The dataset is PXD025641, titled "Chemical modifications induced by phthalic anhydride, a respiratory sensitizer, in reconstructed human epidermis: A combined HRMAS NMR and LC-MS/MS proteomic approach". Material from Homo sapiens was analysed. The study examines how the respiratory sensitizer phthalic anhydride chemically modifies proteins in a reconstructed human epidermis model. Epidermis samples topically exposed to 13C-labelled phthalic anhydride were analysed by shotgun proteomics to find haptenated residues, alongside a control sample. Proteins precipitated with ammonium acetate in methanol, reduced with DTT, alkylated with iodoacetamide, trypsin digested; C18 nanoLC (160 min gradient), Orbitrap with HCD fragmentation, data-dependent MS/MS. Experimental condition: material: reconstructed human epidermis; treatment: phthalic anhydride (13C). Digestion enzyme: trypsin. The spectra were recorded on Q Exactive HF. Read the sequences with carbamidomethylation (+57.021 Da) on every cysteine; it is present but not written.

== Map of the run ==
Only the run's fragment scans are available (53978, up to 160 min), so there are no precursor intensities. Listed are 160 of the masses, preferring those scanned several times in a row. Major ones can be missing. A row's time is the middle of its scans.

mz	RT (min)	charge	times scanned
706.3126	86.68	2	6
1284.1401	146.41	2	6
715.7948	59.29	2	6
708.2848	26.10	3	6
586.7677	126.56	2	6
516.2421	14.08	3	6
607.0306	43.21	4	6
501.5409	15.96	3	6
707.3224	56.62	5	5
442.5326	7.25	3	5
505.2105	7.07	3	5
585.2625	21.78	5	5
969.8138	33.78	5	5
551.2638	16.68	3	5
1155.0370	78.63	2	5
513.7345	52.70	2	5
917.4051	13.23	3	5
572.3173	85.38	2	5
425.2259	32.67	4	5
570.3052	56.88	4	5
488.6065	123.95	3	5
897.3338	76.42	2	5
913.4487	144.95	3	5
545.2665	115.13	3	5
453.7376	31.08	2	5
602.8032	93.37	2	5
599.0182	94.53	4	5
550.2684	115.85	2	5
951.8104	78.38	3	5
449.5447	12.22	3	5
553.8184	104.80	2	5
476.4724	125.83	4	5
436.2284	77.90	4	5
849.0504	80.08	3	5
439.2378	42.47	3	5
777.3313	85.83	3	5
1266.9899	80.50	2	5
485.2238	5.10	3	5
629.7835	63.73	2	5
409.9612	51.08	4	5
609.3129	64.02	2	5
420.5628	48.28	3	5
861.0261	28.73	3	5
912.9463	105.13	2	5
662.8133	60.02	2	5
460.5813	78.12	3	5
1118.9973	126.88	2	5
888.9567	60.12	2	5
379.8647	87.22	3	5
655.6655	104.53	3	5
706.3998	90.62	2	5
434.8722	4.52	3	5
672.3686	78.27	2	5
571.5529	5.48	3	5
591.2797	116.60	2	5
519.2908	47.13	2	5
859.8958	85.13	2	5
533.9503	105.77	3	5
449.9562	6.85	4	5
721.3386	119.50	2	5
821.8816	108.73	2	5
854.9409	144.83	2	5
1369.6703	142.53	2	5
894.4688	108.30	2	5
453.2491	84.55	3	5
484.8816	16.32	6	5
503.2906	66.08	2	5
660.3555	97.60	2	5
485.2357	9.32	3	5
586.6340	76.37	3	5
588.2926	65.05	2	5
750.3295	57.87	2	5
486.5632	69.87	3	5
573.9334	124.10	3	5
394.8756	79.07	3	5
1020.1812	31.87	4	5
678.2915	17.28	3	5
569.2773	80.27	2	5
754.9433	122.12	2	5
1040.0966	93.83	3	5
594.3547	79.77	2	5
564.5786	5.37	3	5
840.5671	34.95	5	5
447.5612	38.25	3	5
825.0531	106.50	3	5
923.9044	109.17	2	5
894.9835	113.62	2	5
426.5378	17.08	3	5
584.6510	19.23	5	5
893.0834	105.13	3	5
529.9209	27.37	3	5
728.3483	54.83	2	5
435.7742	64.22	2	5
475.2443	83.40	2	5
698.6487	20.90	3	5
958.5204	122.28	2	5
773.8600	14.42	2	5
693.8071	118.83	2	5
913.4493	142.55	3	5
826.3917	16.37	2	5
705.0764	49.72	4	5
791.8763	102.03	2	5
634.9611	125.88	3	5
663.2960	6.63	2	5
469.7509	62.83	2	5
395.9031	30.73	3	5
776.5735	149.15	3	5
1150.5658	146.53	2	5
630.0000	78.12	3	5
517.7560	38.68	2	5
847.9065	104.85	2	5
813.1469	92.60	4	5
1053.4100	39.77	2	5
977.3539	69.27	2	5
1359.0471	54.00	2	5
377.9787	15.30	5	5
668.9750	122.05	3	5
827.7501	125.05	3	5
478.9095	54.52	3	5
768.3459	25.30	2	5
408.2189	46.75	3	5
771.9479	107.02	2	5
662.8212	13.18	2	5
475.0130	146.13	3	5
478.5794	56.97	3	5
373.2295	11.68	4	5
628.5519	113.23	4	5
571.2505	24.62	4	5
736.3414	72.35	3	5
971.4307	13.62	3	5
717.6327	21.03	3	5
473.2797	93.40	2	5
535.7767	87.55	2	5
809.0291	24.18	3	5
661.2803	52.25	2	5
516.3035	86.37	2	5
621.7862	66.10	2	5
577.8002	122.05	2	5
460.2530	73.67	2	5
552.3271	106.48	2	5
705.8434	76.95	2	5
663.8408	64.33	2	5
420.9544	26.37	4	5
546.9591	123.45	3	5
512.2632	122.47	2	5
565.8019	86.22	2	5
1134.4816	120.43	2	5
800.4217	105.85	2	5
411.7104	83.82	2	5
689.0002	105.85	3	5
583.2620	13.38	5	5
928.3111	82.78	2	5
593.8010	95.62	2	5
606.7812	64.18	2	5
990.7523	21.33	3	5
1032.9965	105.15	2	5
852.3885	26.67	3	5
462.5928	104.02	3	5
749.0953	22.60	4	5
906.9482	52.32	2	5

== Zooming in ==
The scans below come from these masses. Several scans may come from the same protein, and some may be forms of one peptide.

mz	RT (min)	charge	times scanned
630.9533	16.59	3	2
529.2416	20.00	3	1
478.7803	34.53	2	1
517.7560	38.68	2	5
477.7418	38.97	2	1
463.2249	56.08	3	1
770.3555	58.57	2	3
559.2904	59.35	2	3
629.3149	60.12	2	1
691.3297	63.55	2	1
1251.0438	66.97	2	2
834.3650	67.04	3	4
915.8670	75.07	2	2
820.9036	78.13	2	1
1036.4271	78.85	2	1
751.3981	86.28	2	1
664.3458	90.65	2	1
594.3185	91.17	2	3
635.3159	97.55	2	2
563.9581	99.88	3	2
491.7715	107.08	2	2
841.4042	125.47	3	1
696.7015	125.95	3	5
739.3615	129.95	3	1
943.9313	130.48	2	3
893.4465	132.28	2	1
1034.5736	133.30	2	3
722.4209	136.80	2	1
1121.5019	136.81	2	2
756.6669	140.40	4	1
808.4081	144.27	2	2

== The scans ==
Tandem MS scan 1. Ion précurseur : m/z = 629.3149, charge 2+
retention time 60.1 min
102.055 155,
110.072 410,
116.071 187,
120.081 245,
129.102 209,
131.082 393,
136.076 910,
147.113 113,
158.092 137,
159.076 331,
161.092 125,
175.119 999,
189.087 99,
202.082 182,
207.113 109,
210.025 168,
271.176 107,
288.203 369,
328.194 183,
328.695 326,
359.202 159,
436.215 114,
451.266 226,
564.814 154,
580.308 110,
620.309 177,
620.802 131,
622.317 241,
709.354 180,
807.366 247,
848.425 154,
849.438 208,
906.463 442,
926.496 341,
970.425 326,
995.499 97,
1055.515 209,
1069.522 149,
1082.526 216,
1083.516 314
Peak assignments:
175.119	y1
288.203	y2
451.266	y3
580.308	y4
709.354	y5
159.076	b2
807.366	b7
970.425	b8
1083.516	b9
158.092	y1-NH3
271.176	y2-NH3
848.425	y6-NH3
995.499	y7-NH3
1082.526	y8-NH3
131.082	a2
1055.515	a9
620.309	p-H2O^2+
620.802	p-NH3^2+
102.055	immonium E
120.081	immonium F
136.076	immonium Y
Leading candidate: SASFREEYIR
P(correct): 99%
Could also be: none found

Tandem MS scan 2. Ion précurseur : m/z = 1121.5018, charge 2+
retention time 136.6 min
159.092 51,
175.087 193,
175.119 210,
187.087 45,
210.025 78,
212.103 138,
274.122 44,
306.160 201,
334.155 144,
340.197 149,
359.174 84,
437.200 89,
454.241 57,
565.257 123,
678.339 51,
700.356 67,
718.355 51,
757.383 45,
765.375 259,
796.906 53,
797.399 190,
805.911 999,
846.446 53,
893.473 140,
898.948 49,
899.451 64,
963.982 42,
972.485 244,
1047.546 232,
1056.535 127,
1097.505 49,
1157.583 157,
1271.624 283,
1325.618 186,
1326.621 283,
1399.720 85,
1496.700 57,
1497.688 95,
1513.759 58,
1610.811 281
Peak assignments: none
Leading candidate: no confident match

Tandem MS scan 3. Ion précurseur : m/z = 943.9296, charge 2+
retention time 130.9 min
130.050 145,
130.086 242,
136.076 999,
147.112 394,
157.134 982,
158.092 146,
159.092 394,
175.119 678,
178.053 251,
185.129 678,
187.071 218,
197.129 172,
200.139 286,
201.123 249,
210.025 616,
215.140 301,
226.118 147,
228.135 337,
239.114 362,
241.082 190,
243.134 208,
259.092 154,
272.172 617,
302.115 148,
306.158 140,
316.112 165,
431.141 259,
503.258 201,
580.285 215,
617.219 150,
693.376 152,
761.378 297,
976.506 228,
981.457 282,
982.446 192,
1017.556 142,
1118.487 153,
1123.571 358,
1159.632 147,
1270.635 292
Peak assignments:
175.119	y1
761.378	y6
976.506	y8
1123.571	y9
1270.635	y10
187.071	b2
316.112	b3
431.141	b4
617.219	b5
158.092	y1-NH3
159.092	immonium W
Leading candidate: DAEDWFFSKTEELNR
P(correct): 99%
Could also be: none found

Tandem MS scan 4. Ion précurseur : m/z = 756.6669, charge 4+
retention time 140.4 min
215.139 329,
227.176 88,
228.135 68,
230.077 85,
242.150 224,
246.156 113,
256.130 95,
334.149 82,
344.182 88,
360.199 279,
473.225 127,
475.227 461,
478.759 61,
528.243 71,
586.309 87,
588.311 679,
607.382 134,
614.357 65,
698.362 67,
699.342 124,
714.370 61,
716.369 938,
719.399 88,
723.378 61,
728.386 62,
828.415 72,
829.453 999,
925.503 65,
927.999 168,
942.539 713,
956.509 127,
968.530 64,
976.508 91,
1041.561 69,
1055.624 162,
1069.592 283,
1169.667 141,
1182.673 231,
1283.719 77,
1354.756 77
Peak assignments:
246.156	y2
360.199	y3
475.227	y4
588.311	y5
716.369	y6
829.453	y7
942.539	y8
1055.624	y9
1169.667	y10
215.139	b2
344.182	b3
473.225	b4
586.309	b5
714.370	b6
828.415	b7
956.509	b8
478.759	b8^2+
1069.592	b9
1182.673	b10
1283.719	b11
1354.756	b12
927.999	b17^2+
1041.561	b19^2+
698.362	y6-H2O
699.342	y6-NH3
719.399	b13-H2O^2+
976.508	b18-NH3^2+
227.176	IL internal
228.135	NI internal
230.077	DN internal
242.150	LQ internal
Leading candidate: TIEELQNKILTATVDNANILLQIDNAR
P(correct): 99%
Could also be: none found

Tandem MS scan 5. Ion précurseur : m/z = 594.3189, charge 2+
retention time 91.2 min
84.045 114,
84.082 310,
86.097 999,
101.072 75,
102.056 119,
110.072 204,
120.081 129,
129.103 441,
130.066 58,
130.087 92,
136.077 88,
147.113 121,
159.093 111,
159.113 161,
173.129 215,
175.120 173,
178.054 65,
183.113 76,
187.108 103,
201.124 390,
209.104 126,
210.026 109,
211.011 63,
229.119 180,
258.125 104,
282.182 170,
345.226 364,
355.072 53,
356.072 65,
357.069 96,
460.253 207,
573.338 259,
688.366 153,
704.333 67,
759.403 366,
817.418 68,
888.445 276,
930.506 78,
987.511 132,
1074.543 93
Peak assignments:
175.120	y1
345.226	y3
460.253	y4
573.338	y5
688.366	y6
759.403	y7
888.445	y8
987.511	y9
1074.543	y10
201.124	b2
183.113	b2-H2O
282.182	b3-H2O
173.129	a2
159.113	SV-CO internal
187.108	SV internal
229.119	VE internal
84.045	immonium E-H2O
86.097	immonium L/I
102.056	immonium E
Leading candidate: LSVEADIN(+0.98)GLR
P(correct): 99%
Could also be: none found

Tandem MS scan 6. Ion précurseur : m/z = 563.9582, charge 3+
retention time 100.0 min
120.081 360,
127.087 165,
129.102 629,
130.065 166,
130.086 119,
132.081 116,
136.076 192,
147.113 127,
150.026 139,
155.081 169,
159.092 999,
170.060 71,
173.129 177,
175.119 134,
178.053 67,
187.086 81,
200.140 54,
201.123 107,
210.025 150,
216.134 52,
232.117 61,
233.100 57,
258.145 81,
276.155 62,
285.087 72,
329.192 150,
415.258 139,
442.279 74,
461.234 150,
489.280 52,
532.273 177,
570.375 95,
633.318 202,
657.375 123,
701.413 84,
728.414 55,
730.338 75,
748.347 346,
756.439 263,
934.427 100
Peak assignments:
147.113	y1
276.155	y2
461.234	y4
532.273	y5
633.318	y6
748.347	y7
934.427	y8
155.081	b2
657.375	b6
329.192	b6^2+
756.439	b7
129.102	y1-H2O
130.086	y1-NH3
258.145	y2-H2O
730.338	y7-H2O
127.087	a2
489.280	KFNV internal
120.081	immonium F
159.092	immonium W
Leading candidate: GPIKFNVWDTAGQEK
P(correct): 99%
Could also be: none found

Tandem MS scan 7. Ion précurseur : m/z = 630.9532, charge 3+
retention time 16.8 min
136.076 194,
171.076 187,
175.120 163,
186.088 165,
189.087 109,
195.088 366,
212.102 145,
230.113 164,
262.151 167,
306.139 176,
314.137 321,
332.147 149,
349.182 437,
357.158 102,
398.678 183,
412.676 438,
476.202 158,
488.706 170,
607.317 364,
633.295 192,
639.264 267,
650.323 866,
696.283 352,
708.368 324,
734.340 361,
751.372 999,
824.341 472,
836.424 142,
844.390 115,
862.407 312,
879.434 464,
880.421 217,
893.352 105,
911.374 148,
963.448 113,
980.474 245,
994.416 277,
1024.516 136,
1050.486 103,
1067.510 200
Peak assignments:
175.120	y1
262.151	y2
349.182	y3
650.323	y6
751.372	y7
879.434	y8
980.474	y9
1067.510	y10
195.088	b2
332.147	b3
476.202	b5
639.264	b6
696.283	b7
824.341	b8
412.676	b8^2+
911.374	b9
633.295	y6-NH3
734.340	y7-NH3
862.407	y8-NH3
963.448	y9-NH3
1050.486	y10-NH3
314.137	b3-H2O
994.416	b10-H2O
171.076	ST-H2O internal
186.088	GQ internal
189.087	ST internal
212.102	TQ-H2O internal
230.113	TQ internal
136.076	immonium Y
Leading candidate: HGHSGYGQSTQTGSR(+0.98)SSR
P(correct): 90%
Could also be: none found

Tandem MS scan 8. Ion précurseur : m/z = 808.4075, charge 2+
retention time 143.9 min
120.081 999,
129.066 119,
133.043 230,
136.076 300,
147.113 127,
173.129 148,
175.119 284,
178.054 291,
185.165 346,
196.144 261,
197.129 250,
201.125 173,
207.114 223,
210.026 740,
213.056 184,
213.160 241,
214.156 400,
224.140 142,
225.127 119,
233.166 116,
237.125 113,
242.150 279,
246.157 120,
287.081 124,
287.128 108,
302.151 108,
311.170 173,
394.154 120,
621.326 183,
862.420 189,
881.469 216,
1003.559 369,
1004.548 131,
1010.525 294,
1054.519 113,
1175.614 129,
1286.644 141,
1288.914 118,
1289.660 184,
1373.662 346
Peak assignments: none
Leading candidate: not identified

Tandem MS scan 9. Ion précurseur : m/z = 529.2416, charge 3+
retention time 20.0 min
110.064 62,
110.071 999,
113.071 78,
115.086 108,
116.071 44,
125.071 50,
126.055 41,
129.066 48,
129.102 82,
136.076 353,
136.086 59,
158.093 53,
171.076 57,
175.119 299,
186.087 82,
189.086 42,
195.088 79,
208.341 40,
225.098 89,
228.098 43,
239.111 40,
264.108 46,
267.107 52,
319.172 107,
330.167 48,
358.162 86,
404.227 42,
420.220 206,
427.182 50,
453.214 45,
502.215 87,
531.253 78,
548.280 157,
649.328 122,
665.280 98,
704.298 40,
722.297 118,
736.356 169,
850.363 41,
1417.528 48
Peak assignments:
175.119	y1
319.172	y3
420.220	y4
548.280	y5
649.328	y6
736.356	y7
358.162	b3
502.215	b5
665.280	b6
722.297	b7
850.363	b8
158.093	y1-NH3
531.253	y5-NH3
427.182	b4-H2O
136.086	a1
330.167	a3
171.076	ST-H2O internal
186.087	GQ internal
189.086	ST internal
195.088	GH internal
225.098	HS internal
110.071	immonium H
136.076	immonium Y
Leading candidate: (+26.02)-HGHSGYGQSTQTGSR
P(correct): 80%
Could also be: another sequence or form 20%

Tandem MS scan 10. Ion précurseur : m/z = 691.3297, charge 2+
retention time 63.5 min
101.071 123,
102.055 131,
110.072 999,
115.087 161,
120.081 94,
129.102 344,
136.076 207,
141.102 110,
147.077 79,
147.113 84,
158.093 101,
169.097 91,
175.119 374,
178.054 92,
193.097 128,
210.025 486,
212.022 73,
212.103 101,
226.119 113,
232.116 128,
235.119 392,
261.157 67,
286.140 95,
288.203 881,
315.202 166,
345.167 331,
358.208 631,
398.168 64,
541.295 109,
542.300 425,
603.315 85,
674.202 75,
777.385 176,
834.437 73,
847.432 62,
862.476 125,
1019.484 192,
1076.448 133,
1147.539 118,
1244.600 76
Peak assignments:
175.119	y1
288.203	y2
603.315	y5
847.432	y7
1019.484	y9
1147.539	y10
1244.600	y11
235.119	b2
158.093	y1-NH3
345.167	b3-H2O
1076.448	b10-H2O
226.119	PQ internal
398.168	PQGD internal
101.071	immonium Q
102.055	immonium E
110.072	immonium H
Leading candidate: HPQGDMIAEDIR
P(correct): 99%
Could also be: none found

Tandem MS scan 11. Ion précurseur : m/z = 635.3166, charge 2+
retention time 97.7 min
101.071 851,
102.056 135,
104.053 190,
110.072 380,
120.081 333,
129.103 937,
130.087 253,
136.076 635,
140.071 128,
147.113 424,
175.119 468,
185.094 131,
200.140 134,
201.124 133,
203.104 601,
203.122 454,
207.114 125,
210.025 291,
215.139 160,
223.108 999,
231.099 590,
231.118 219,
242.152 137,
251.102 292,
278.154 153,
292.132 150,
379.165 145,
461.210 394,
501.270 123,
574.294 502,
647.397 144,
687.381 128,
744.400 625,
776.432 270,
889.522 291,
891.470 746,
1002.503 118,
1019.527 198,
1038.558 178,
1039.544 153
Peak assignments:
175.119	y1
461.210	y4
574.294	y5
687.381	y6
744.400	y7
891.470	y8
1019.527	y9
251.102	b2
379.165	b3
1002.503	y9-NH3
223.108	a2
292.132	YQ internal
101.071	immonium Q
120.081	immonium F
136.076	immonium Y
Leading candidate: SYQFGIIGNDR
P(correct): 99%
Could also be: none found

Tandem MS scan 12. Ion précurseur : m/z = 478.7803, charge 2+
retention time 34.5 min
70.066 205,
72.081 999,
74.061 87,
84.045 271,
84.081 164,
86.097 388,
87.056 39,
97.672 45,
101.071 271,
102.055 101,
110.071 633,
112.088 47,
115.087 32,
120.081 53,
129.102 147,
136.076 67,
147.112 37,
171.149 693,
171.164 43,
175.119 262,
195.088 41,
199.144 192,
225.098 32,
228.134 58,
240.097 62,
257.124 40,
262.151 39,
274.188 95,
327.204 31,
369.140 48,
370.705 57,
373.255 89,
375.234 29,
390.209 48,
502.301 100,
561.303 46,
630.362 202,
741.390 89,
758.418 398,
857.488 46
Peak assignments:
175.119	y1
274.188	y2
373.255	y3
502.301	y4
630.362	y5
758.418	y6
857.488	y7
199.144	b2
327.204	b3
741.390	y6-NH3
370.705	y6-H2O^2+
171.149	a2
228.134	VQ internal
257.124	QQ internal
72.081	immonium V
84.045	immonium E-H2O
101.071	immonium Q
102.055	immonium E
112.088	immonium R-NH3
Leading candidate: VVQQEVVR
P(correct): 99%
Could also be: none found

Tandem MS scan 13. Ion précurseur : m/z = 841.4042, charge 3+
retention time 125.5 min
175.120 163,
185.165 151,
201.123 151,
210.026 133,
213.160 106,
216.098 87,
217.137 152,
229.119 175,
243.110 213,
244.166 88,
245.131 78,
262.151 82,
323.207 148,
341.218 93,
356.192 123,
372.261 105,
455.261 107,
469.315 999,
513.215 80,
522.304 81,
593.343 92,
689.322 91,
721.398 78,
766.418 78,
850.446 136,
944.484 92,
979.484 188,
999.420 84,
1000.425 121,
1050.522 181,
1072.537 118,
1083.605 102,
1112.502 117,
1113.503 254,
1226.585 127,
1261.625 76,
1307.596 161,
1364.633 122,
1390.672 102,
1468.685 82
Peak assignments: none
Leading candidate: none found

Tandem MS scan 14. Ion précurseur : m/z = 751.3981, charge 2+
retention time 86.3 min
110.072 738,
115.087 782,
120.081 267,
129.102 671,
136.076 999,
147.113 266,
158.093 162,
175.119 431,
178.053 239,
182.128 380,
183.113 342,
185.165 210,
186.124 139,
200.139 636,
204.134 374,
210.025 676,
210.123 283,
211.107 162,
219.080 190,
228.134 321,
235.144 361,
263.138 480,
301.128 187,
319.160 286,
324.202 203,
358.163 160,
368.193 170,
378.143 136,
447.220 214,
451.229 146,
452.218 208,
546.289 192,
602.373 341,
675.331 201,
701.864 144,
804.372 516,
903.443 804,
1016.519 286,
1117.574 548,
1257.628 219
Peak assignments:
147.113	y1
204.134	y2
319.160	y3
447.220	y4
546.289	y5
675.331	y6
804.372	y7
903.443	y8
1016.519	y9
1117.574	y10
228.134	b2
129.102	y1-H2O
186.124	y2-H2O
210.123	b2-H2O
211.107	b2-NH3
200.139	a2
358.163	VEE internal
Leading candidate: QVRTIVEEVQDGK as its M+1 isotope
P(correct): 50%
Could also be: Q(+0.98)VRTIVEEVQDGK 35%
Either deamidation, or the instrument picked a heavier isotope.

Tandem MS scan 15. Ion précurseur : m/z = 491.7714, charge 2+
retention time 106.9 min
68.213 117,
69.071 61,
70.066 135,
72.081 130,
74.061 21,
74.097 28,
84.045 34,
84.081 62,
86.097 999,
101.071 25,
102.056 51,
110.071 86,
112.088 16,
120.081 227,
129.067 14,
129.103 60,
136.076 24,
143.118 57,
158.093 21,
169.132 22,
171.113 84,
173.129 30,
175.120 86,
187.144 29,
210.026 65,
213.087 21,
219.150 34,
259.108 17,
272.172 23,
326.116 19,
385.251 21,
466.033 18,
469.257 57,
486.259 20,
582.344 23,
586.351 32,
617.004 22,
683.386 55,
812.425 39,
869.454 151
Peak assignments:
175.120	y1
469.257	y3
582.344	y4
683.386	y5
812.425	y6
869.454	y7
171.113	b2
158.093	y1-NH3
143.118	a2
74.061	immonium T
84.045	immonium E-H2O
86.097	immonium L/I
102.056	immonium E
112.088	immonium R-NH3
120.081	immonium F
Leading candidate: IGETIFFR
P(correct): 99%
Could also be: none found

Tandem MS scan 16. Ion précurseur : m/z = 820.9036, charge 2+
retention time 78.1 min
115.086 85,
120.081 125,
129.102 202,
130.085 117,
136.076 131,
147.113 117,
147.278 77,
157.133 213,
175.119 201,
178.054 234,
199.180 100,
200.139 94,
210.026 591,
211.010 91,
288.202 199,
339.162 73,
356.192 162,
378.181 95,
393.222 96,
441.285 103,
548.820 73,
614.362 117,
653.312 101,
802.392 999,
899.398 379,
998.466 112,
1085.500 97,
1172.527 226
Peak assignments: none
Leading candidate: no confident match

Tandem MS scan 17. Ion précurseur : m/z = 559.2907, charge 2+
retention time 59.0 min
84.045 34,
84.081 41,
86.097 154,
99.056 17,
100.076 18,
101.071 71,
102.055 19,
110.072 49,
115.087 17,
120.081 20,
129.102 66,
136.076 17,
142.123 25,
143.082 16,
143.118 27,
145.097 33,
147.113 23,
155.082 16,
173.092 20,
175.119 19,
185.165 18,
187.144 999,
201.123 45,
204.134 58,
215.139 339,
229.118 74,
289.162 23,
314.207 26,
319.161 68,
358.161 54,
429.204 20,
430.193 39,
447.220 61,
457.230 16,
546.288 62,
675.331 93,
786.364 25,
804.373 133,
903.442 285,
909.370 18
Peak assignments:
147.113	y1
204.134	y2
319.161	y3
447.220	y4
546.288	y5
675.331	y6
804.373	y7
903.442	y8
215.139	b2
314.207	b3
129.102	y1-H2O
429.204	y4-H2O
430.193	y4-NH3
786.364	y7-H2O
187.144	a2
201.123	VE-CO internal
229.118	VE internal
358.161	VEE internal
457.230	VEEV internal
84.045	immonium E-H2O
84.081	immonium K-NH3
86.097	immonium L/I
101.071	immonium Q
102.055	immonium E
Leading candidate: TIVEEVQDGK
P(correct): 99%
Could also be: none found

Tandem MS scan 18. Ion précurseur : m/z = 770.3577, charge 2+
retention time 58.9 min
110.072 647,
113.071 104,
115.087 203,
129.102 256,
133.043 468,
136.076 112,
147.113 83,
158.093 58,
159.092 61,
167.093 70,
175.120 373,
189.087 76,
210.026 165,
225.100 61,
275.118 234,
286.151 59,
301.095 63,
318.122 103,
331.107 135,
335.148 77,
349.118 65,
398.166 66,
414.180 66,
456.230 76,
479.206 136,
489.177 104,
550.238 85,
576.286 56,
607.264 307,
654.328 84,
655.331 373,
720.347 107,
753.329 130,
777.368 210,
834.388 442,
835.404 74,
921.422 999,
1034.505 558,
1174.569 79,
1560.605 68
Peak assignments:
175.120	y1
335.148	y2
479.206	y4
550.238	y5
607.264	y6
720.347	y7
777.368	y8
834.388	y9
921.422	y10
1034.505	y11
189.087	b2
349.118	b3
158.093	y1-NH3
318.122	y2-NH3
331.107	b3-H2O
133.043	immonium C(cam)
Leading candidate: TSCRLSGGLGAGSCR as its M+1 isotope
P(correct): 90%
Could also be: none found

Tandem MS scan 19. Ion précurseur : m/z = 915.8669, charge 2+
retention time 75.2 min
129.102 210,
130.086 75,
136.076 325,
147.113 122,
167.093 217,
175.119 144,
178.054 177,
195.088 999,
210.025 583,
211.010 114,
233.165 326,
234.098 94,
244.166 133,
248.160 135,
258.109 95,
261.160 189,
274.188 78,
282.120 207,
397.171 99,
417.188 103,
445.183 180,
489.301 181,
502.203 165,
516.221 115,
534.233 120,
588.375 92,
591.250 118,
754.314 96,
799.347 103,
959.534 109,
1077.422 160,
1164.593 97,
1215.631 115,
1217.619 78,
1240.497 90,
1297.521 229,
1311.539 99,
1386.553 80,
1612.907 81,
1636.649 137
Peak assignments:
397.171	y4
534.233	y5
591.250	y6
754.314	y7
1386.553	y13
1636.649	y15
195.088	b2
282.120	b3
445.183	b4
502.203	b5
799.347	b8
1077.422	b10
1240.497	b11
1297.521	b12
516.221	y5-H2O
1311.539	y12-H2O
167.093	a2
417.188	a4
136.076	immonium Y
Leading candidate: HGSYGPAEYDYGHTGYG
P(correct): 99%
Could also be: none found

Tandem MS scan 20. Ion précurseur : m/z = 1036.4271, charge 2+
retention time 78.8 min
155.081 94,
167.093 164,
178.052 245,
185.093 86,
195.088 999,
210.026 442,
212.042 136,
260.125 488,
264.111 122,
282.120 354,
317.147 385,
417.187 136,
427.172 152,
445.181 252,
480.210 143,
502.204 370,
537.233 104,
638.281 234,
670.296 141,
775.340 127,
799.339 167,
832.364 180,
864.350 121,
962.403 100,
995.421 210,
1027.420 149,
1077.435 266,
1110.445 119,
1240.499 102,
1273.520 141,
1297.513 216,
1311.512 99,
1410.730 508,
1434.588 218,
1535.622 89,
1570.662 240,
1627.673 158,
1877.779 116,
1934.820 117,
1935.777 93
Relative to scan 19, this peptide measures about 241.12 Da heavier. The peaks in common include scan 19's b2, b3, b4, b5, b8, b10, b11 and b12. Moved by the same mass: that scan's y4 to 638.281 (y7 here), y5 to 775.340 (y8 here), y6 to 832.364 (y9 here), y7 to 995.421 (y10 here), y13 to 1627.673 (y16 here).
Peak assignments:
260.125	y3
317.147	y4
480.210	y5
537.233	y6
638.281	y7
775.340	y8
832.364	y9
995.421	y10
1110.445	y11
1273.520	y12
1570.662	y15
1627.673	y16
1877.779	y18
195.088	b2
282.120	b3
445.181	b4
502.204	b5
670.296	b7
799.339	b8
962.403	b9
1077.435	b10
1240.499	b11
1297.513	b12
1434.588	b13
1535.622	b14
264.111	b3-H2O
427.172	b4-H2O
167.093	a2
417.187	a4
1027.420	p-H2O^2+
155.081	GP internal
185.093	PS internal
Leading candidate: HGSYGPAEYDYGHTGYGPSG
P(correct): 99%
Could also be: none found

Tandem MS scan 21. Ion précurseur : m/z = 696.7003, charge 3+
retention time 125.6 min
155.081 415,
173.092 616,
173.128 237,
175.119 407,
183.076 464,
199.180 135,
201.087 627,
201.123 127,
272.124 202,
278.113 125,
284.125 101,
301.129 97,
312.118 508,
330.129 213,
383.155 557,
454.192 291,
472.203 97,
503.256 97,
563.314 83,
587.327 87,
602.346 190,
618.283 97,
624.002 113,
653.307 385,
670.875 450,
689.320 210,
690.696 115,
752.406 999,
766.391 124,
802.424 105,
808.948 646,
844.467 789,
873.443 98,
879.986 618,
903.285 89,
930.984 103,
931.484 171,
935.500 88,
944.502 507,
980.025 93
Peak assignments:
175.119	y1
602.346	y9^2+
670.875	y10^2+
752.406	y11^2+
808.948	y12^2+
844.467	y13^2+
879.986	y14^2+
944.502	y15^2+
980.025	y16^2+
201.087	b2
330.129	b3
472.203	b5
935.500	y15-H2O^2+
183.076	b2-H2O
312.118	b3-H2O
383.155	b4-H2O
454.192	b5-H2O
173.092	a2
690.696	p-H2O^3+
272.124	AEA internal
301.129	YH internal
Leading candidate: EAEAAIYHLQLFEELRR
P(correct): 99%
Could also be: none found

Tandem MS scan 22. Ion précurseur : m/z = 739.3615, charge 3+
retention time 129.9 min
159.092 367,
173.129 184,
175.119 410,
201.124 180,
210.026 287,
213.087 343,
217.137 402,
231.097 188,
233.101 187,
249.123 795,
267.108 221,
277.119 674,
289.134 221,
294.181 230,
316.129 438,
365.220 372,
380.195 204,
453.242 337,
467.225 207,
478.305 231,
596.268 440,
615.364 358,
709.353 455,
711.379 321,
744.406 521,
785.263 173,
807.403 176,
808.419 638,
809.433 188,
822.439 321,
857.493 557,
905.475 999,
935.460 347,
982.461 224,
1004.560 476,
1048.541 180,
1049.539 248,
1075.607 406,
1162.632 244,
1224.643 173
Peak assignments:
294.181	y2
365.220	y3
478.305	y4
615.364	y5
744.406	y6
857.493	y7
1004.560	y8
1224.643	y10
277.119	b2
249.123	a2
380.195	LEH internal
Leading candidate: FETEKNNGAGYFLEHLAFK as its M+1 isotope
P(correct): 90%
Could also be: none found

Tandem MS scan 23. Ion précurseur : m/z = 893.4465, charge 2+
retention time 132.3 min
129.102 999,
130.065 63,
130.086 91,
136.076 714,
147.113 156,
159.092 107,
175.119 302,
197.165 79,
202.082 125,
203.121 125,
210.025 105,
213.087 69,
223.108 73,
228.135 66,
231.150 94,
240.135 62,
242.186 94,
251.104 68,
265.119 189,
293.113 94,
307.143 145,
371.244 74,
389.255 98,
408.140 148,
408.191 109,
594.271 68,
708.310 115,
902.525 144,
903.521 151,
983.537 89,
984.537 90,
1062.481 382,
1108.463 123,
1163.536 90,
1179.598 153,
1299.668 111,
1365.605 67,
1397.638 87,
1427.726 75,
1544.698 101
Peak assignments:
147.113	y1
307.143	y2
408.191	y3
594.271	y4
708.310	y5
1062.481	y8
1163.536	y9
1397.638	y11
1544.698	y12
242.186	b2
389.255	b3
129.102	y1-H2O
130.086	y1-NH3
371.244	b3-H2O
159.092	immonium W
Leading candidate: KLFSFTPAWNWTCK
P(correct): 99%
Could also be: none found

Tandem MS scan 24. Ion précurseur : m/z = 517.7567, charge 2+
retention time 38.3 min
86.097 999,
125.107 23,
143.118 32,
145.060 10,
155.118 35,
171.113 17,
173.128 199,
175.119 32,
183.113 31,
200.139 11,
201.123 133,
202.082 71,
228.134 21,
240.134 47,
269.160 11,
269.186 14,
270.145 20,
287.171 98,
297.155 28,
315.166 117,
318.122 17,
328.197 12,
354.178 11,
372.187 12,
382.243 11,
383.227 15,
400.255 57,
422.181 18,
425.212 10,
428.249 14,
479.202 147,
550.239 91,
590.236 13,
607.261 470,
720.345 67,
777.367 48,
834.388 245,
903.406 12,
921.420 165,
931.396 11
Peak assignments:
175.119	y1
422.181	y3
479.202	y4
550.239	y5
607.261	y6
720.345	y7
777.367	y8
834.388	y9
921.420	y10
201.123	b2
315.166	b4
428.249	b5
318.122	y2-NH3
590.236	y6-NH3
903.406	y10-H2O
183.113	b2-H2O
240.134	b3-H2O
297.155	b4-H2O
173.128	a2
287.171	a4
400.255	a5
143.118	GL-CO internal
145.060	SG internal
171.113	GL internal
202.082	SGG internal
228.134	GGL internal
86.097	immonium L/I
Leading candidate: LSGGLGAGSCR
P(correct): 99%
Could also be: none found

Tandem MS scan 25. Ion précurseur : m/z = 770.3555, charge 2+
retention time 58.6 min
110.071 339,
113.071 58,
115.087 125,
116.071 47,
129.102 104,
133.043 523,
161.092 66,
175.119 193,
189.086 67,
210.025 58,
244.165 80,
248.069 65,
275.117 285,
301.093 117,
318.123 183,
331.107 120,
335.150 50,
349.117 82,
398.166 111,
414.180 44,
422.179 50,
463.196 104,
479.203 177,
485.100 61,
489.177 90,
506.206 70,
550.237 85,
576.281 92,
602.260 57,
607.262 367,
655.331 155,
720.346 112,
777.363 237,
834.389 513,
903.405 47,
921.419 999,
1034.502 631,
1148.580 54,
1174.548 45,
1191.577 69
Peak assignments:
175.119	y1
335.150	y2
422.179	y3
479.203	y4
550.237	y5
607.262	y6
720.346	y7
777.363	y8
834.389	y9
921.419	y10
1034.502	y11
189.086	b2
349.117	b3
318.123	y2-NH3
903.405	y10-H2O
331.107	b3-H2O
161.092	a2
248.069	SC internal
133.043	immonium C(cam)
Leading candidate: TSCRLSGGLGAGSCR as its M+1 isotope
P(correct): 90%
Could also be: none found

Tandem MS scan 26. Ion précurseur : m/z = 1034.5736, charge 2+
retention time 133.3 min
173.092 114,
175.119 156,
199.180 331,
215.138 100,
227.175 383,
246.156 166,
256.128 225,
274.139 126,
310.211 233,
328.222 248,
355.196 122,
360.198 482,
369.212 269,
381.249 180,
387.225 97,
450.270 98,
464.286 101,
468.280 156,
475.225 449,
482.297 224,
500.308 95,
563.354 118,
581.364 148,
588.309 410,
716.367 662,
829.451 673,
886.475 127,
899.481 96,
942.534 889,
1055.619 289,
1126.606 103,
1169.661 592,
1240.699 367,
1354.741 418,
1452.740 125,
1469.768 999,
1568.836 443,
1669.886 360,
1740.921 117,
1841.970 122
Relative to scan 4, this peptide measures about 955.51 Da lighter. Shared peaks include scan 4's y3, y4, y5, y6, y7, y8, y9 and y10. Moved by the same mass: that scan's b10 to 227.175 (b2 here), b11 to 328.222 (b3 here).
Peak assignments:
175.119	y1
246.156	y2
360.198	y3
475.225	y4
588.309	y5
716.367	y6
829.451	y7
942.534	y8
1055.619	y9
1169.661	y10
1240.699	y11
1354.741	y12
1469.768	y13
1568.836	y14
1669.886	y15
1740.921	y16
1841.970	y17
227.175	b2
328.222	b3
500.308	b5
899.481	b9
1126.606	b11
1452.740	y13-NH3
310.211	b3-H2O
381.249	b4-H2O
482.297	b5-H2O
581.364	b6-H2O
199.180	a2
173.092	TA internal
215.138	LT internal
256.128	TAT-H2O internal
274.139	TAT internal
387.225	LTAT internal
Leading candidate: ILTATVDNANILLQIDNAR
P(correct): 99%
Could also be: none found

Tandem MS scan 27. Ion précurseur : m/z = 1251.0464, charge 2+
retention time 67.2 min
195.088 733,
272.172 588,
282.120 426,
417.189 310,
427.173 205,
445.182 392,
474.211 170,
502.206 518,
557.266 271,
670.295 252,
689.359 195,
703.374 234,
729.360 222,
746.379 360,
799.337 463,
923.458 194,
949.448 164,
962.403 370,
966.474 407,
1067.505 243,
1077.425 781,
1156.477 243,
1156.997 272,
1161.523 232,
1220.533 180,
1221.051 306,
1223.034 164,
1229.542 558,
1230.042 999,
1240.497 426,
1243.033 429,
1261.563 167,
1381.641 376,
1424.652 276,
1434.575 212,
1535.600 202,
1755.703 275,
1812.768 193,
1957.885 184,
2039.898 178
Against scan 20, this peptide measures about 429.24 Da heavier. The peaks in common include that scan's b5, b7, b8, b9, b10, b11, b13 and b14. Shifted by that mass: scan 20's y3 to 689.359 (y7 here), y4 to 746.379 (y8 here), y6 to 966.474 (y10 here), y7 to 1067.505 (y11 here), y10 to 1424.652 (y14 here).
Peak assignments:
689.359	y7
746.379	y8
966.474	y10
1067.505	y11
1424.652	y14
195.088	b2
282.120	b3
445.182	b4
502.206	b5
670.295	b7
799.337	b8
962.403	b9
1077.425	b10
1240.497	b11
1434.575	b13
1535.600	b14
1755.703	b16
729.360	y8-NH3
949.448	y10-NH3
2039.898	y20-NH3
427.173	b4-H2O
417.189	a4
474.211	a5
Leading candidate: HGSYGPAEYDYGHTGYGPSGGSR(+0.98)K
P(correct): 90%
Could also be: none found

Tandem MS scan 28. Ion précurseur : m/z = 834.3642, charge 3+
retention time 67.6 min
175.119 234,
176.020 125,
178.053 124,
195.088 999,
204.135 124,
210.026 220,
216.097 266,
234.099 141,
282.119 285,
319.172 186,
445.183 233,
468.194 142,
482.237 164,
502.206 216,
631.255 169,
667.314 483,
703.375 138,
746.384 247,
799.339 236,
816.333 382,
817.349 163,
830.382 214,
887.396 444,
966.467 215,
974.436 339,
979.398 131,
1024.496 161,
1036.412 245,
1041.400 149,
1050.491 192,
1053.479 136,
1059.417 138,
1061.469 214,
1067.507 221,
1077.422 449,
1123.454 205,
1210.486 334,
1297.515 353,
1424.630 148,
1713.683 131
Peak assignments:
746.384	y8
966.467	y10
1067.507	y11
1424.630	y14
195.088	b2
282.119	b3
445.183	b4
502.206	b5
799.339	b8
1077.422	b10
1297.515	b12
1050.491	y11-NH3
1059.417	b10-H2O
Leading candidate: HGSYGPAEYDYGHTGYGPSGGSR(+0.98)K
P(correct): 40%
Could also be: another sequence or form 60%

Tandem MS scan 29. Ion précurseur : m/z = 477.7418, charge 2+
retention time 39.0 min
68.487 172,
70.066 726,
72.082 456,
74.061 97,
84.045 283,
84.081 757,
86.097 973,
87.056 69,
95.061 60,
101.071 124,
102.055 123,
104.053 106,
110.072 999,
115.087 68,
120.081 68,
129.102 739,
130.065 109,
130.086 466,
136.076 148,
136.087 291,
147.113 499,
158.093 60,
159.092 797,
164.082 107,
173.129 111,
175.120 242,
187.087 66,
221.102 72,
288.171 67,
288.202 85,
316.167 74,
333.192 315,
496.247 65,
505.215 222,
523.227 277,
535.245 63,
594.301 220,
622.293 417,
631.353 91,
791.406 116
Peak assignments:
147.113	y1
333.192	y2
791.406	y7
164.082	b1
221.102	b2
523.227	b5
622.293	b6
129.102	y1-H2O
130.086	y1-NH3
316.167	y2-NH3
505.215	b5-H2O
136.087	a1
594.301	a6
72.082	immonium V
84.045	immonium Q-NH3
84.081	immonium K-NH3
101.071	immonium Q
110.072	immonium H
159.092	immonium W
Leading candidate: (+26.02)-HGSSQVWK
P(correct): 90%
Could also be: none found

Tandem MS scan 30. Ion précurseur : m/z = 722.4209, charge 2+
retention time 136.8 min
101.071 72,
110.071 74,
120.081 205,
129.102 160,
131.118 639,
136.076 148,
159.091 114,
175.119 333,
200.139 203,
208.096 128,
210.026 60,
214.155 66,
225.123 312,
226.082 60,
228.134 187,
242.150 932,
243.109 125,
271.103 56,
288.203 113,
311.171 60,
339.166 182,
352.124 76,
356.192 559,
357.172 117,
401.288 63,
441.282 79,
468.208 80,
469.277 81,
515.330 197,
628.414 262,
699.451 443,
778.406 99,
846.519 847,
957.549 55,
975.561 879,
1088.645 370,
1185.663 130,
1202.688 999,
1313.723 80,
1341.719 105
Peak assignments:
175.119	y1
288.203	y2
401.288	y3
515.330	y4
628.414	y5
699.451	y6
846.519	y7
975.561	y8
1088.645	y9
1202.688	y10
242.150	b2
356.192	b3
469.277	b4
957.549	y8-H2O
1185.663	y10-NH3
1313.723	y11-NH3
225.123	b2-NH3
339.166	b3-NH3
214.155	a2
441.282	a4
200.139	NL-CO internal
228.134	NL internal
243.109	QN internal
101.071	immonium Q
120.081	immonium F
Leading candidate: LQNLEFALNLLR
P(correct): 99%
Could also be: none found

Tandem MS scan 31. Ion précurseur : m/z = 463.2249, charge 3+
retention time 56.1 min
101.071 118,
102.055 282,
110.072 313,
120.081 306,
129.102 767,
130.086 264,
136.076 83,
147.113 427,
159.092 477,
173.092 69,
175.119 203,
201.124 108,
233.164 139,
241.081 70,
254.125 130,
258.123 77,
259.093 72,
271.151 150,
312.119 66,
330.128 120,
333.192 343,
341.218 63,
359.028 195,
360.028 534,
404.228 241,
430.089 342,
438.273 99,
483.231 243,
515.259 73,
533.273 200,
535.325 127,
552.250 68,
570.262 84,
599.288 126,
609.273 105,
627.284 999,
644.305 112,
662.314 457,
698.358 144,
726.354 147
Peak assignments:
147.113	y1
333.192	y2
404.228	y3
533.273	y4
662.314	y5
271.151	b2
483.231	b4
570.262	b5
627.284	b6
726.354	b7
129.102	y1-H2O
130.086	y1-NH3
515.259	y4-H2O
644.305	y5-H2O
254.125	b2-NH3
552.250	b5-H2O
609.273	b6-H2O
599.288	a6
698.358	a7
241.081	EE-H2O internal
258.123	AW internal
259.093	EE internal
312.119	EEA-H2O internal
330.128	EEA internal
102.055	immonium E
159.092	immonium W
Leading candidate: NRPDSGVEEAWK
P(correct): 99%
Could also be: none found

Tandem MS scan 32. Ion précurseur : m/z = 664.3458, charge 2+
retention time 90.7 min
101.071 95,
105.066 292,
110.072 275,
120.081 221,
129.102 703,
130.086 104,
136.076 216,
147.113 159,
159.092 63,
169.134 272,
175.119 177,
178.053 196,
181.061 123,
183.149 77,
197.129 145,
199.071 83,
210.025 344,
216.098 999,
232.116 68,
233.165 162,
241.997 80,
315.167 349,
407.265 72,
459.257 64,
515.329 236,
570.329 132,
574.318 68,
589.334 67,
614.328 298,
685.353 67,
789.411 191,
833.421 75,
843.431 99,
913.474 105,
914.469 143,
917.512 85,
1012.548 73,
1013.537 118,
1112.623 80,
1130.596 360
Peak assignments:
147.113	y1
407.265	y3
570.329	y4
685.353	y5
843.431	y7
914.469	y8
1013.537	y9
216.098	b2
315.167	b3
129.102	y1-H2O
130.086	y1-NH3
199.071	b2-NH3
101.071	immonium Q
120.081	immonium F
136.076	immonium Y
Leading candidate: SQVVAGTN(+0.98)YFIK
P(correct): 99%
Could also be: none found

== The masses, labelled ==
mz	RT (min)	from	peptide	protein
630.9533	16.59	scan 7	HGHSGYGQSTQTGSR(+0.98)SSR	FLG2
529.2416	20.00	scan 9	(+26.02)-HGHSGYGQSTQTGSR (uncertain)	FLG2, if the peptide is right
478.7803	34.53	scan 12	VVQQEVVR	PPL
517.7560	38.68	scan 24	LSGGLGAGSCR	KRT17 (or a close relative)
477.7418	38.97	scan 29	(+26.02)-HGSSQVWK	FLG2
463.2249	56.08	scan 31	NRPDSGVEEAWK	PPL
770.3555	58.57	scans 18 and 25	TSCRLSGGLGAGSCR as its M+1 isotope	KRT17 (or a close relative)
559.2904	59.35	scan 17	TIVEEVQDGK	KRT17 (or a close relative)
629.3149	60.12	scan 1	SASFREEYIR	SERPINB2
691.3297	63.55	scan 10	HPQGDMIAEDIR	PPL
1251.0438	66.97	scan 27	HGSYGPAEYDYGHTGYGPSGGSR(+0.98)K	FLG2
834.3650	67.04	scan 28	HGSYGPAEYDYGHTGYGPSGGSR(+0.98)K (only a guess)	FLG2, if the peptide is right
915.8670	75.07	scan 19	HGSYGPAEYDYGHTGYG	FLG2
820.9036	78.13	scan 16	unassigned	-
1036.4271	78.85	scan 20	HGSYGPAEYDYGHTGYGPSG	FLG2
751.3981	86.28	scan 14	QVRTIVEEVQDGK as its M+1 isotope (uncertain)	KRT17 (or a close relative)
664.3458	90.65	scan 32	SQVVAGTN(+0.98)YFIK	CSTB
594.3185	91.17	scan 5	LSVEADIN(+0.98)GLR	KRT17 (or a close relative)
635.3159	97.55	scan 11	SYQFGIIGNDR	TNKS1BP1
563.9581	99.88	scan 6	GPIKFNVWDTAGQEK	RAN
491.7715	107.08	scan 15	IGETIFFR	CYB5R2
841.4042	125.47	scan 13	unassigned	-
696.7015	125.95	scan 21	EAEAAIYHLQLFEELRR	PKM
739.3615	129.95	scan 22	FETEKNNGAGYFLEHLAFK as its M+1 isotope	-
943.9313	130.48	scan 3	DAEDWFFSKTEELNR	KRT17 (or a close relative)
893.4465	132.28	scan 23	KLFSFTPAWNWTCK	PYCARD
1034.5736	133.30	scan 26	ILTATVDNANILLQIDNAR	KRT17 (or a close relative)
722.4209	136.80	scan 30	LQNLEFALNLLR	PPL
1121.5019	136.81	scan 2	unassigned	-
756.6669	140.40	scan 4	TIEELQNKILTATVDNANILLQIDNAR	KRT17 (or a close relative)
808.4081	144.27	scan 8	unassigned	-

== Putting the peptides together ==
- Scans 3, 4, 5, 14, 17, 18, 24, 25 and 26: 8 peptides of Keratin, type I cytoskeletal 17 (KRT17, Q04695). These scans cover residues 27-41, 137-163, 181-191, 270-284 and 407-419 of its 432 residues.
- Scans 7, 19, 20, 27 and 29: 5 peptides of Filaggrin-2 (FLG2, Q5D862). These scans cover residues 2307-2324 and 2338-2369 of its 2391 residues. Scans 9 and 28 may belong here too.
- Scans 10, 12, 30 and 31: 4 peptides of Periplakin (PPL, O60437). These scans cover residues 97-108, 857-868, 883-894 and 1350-1357 of its 1756 residues.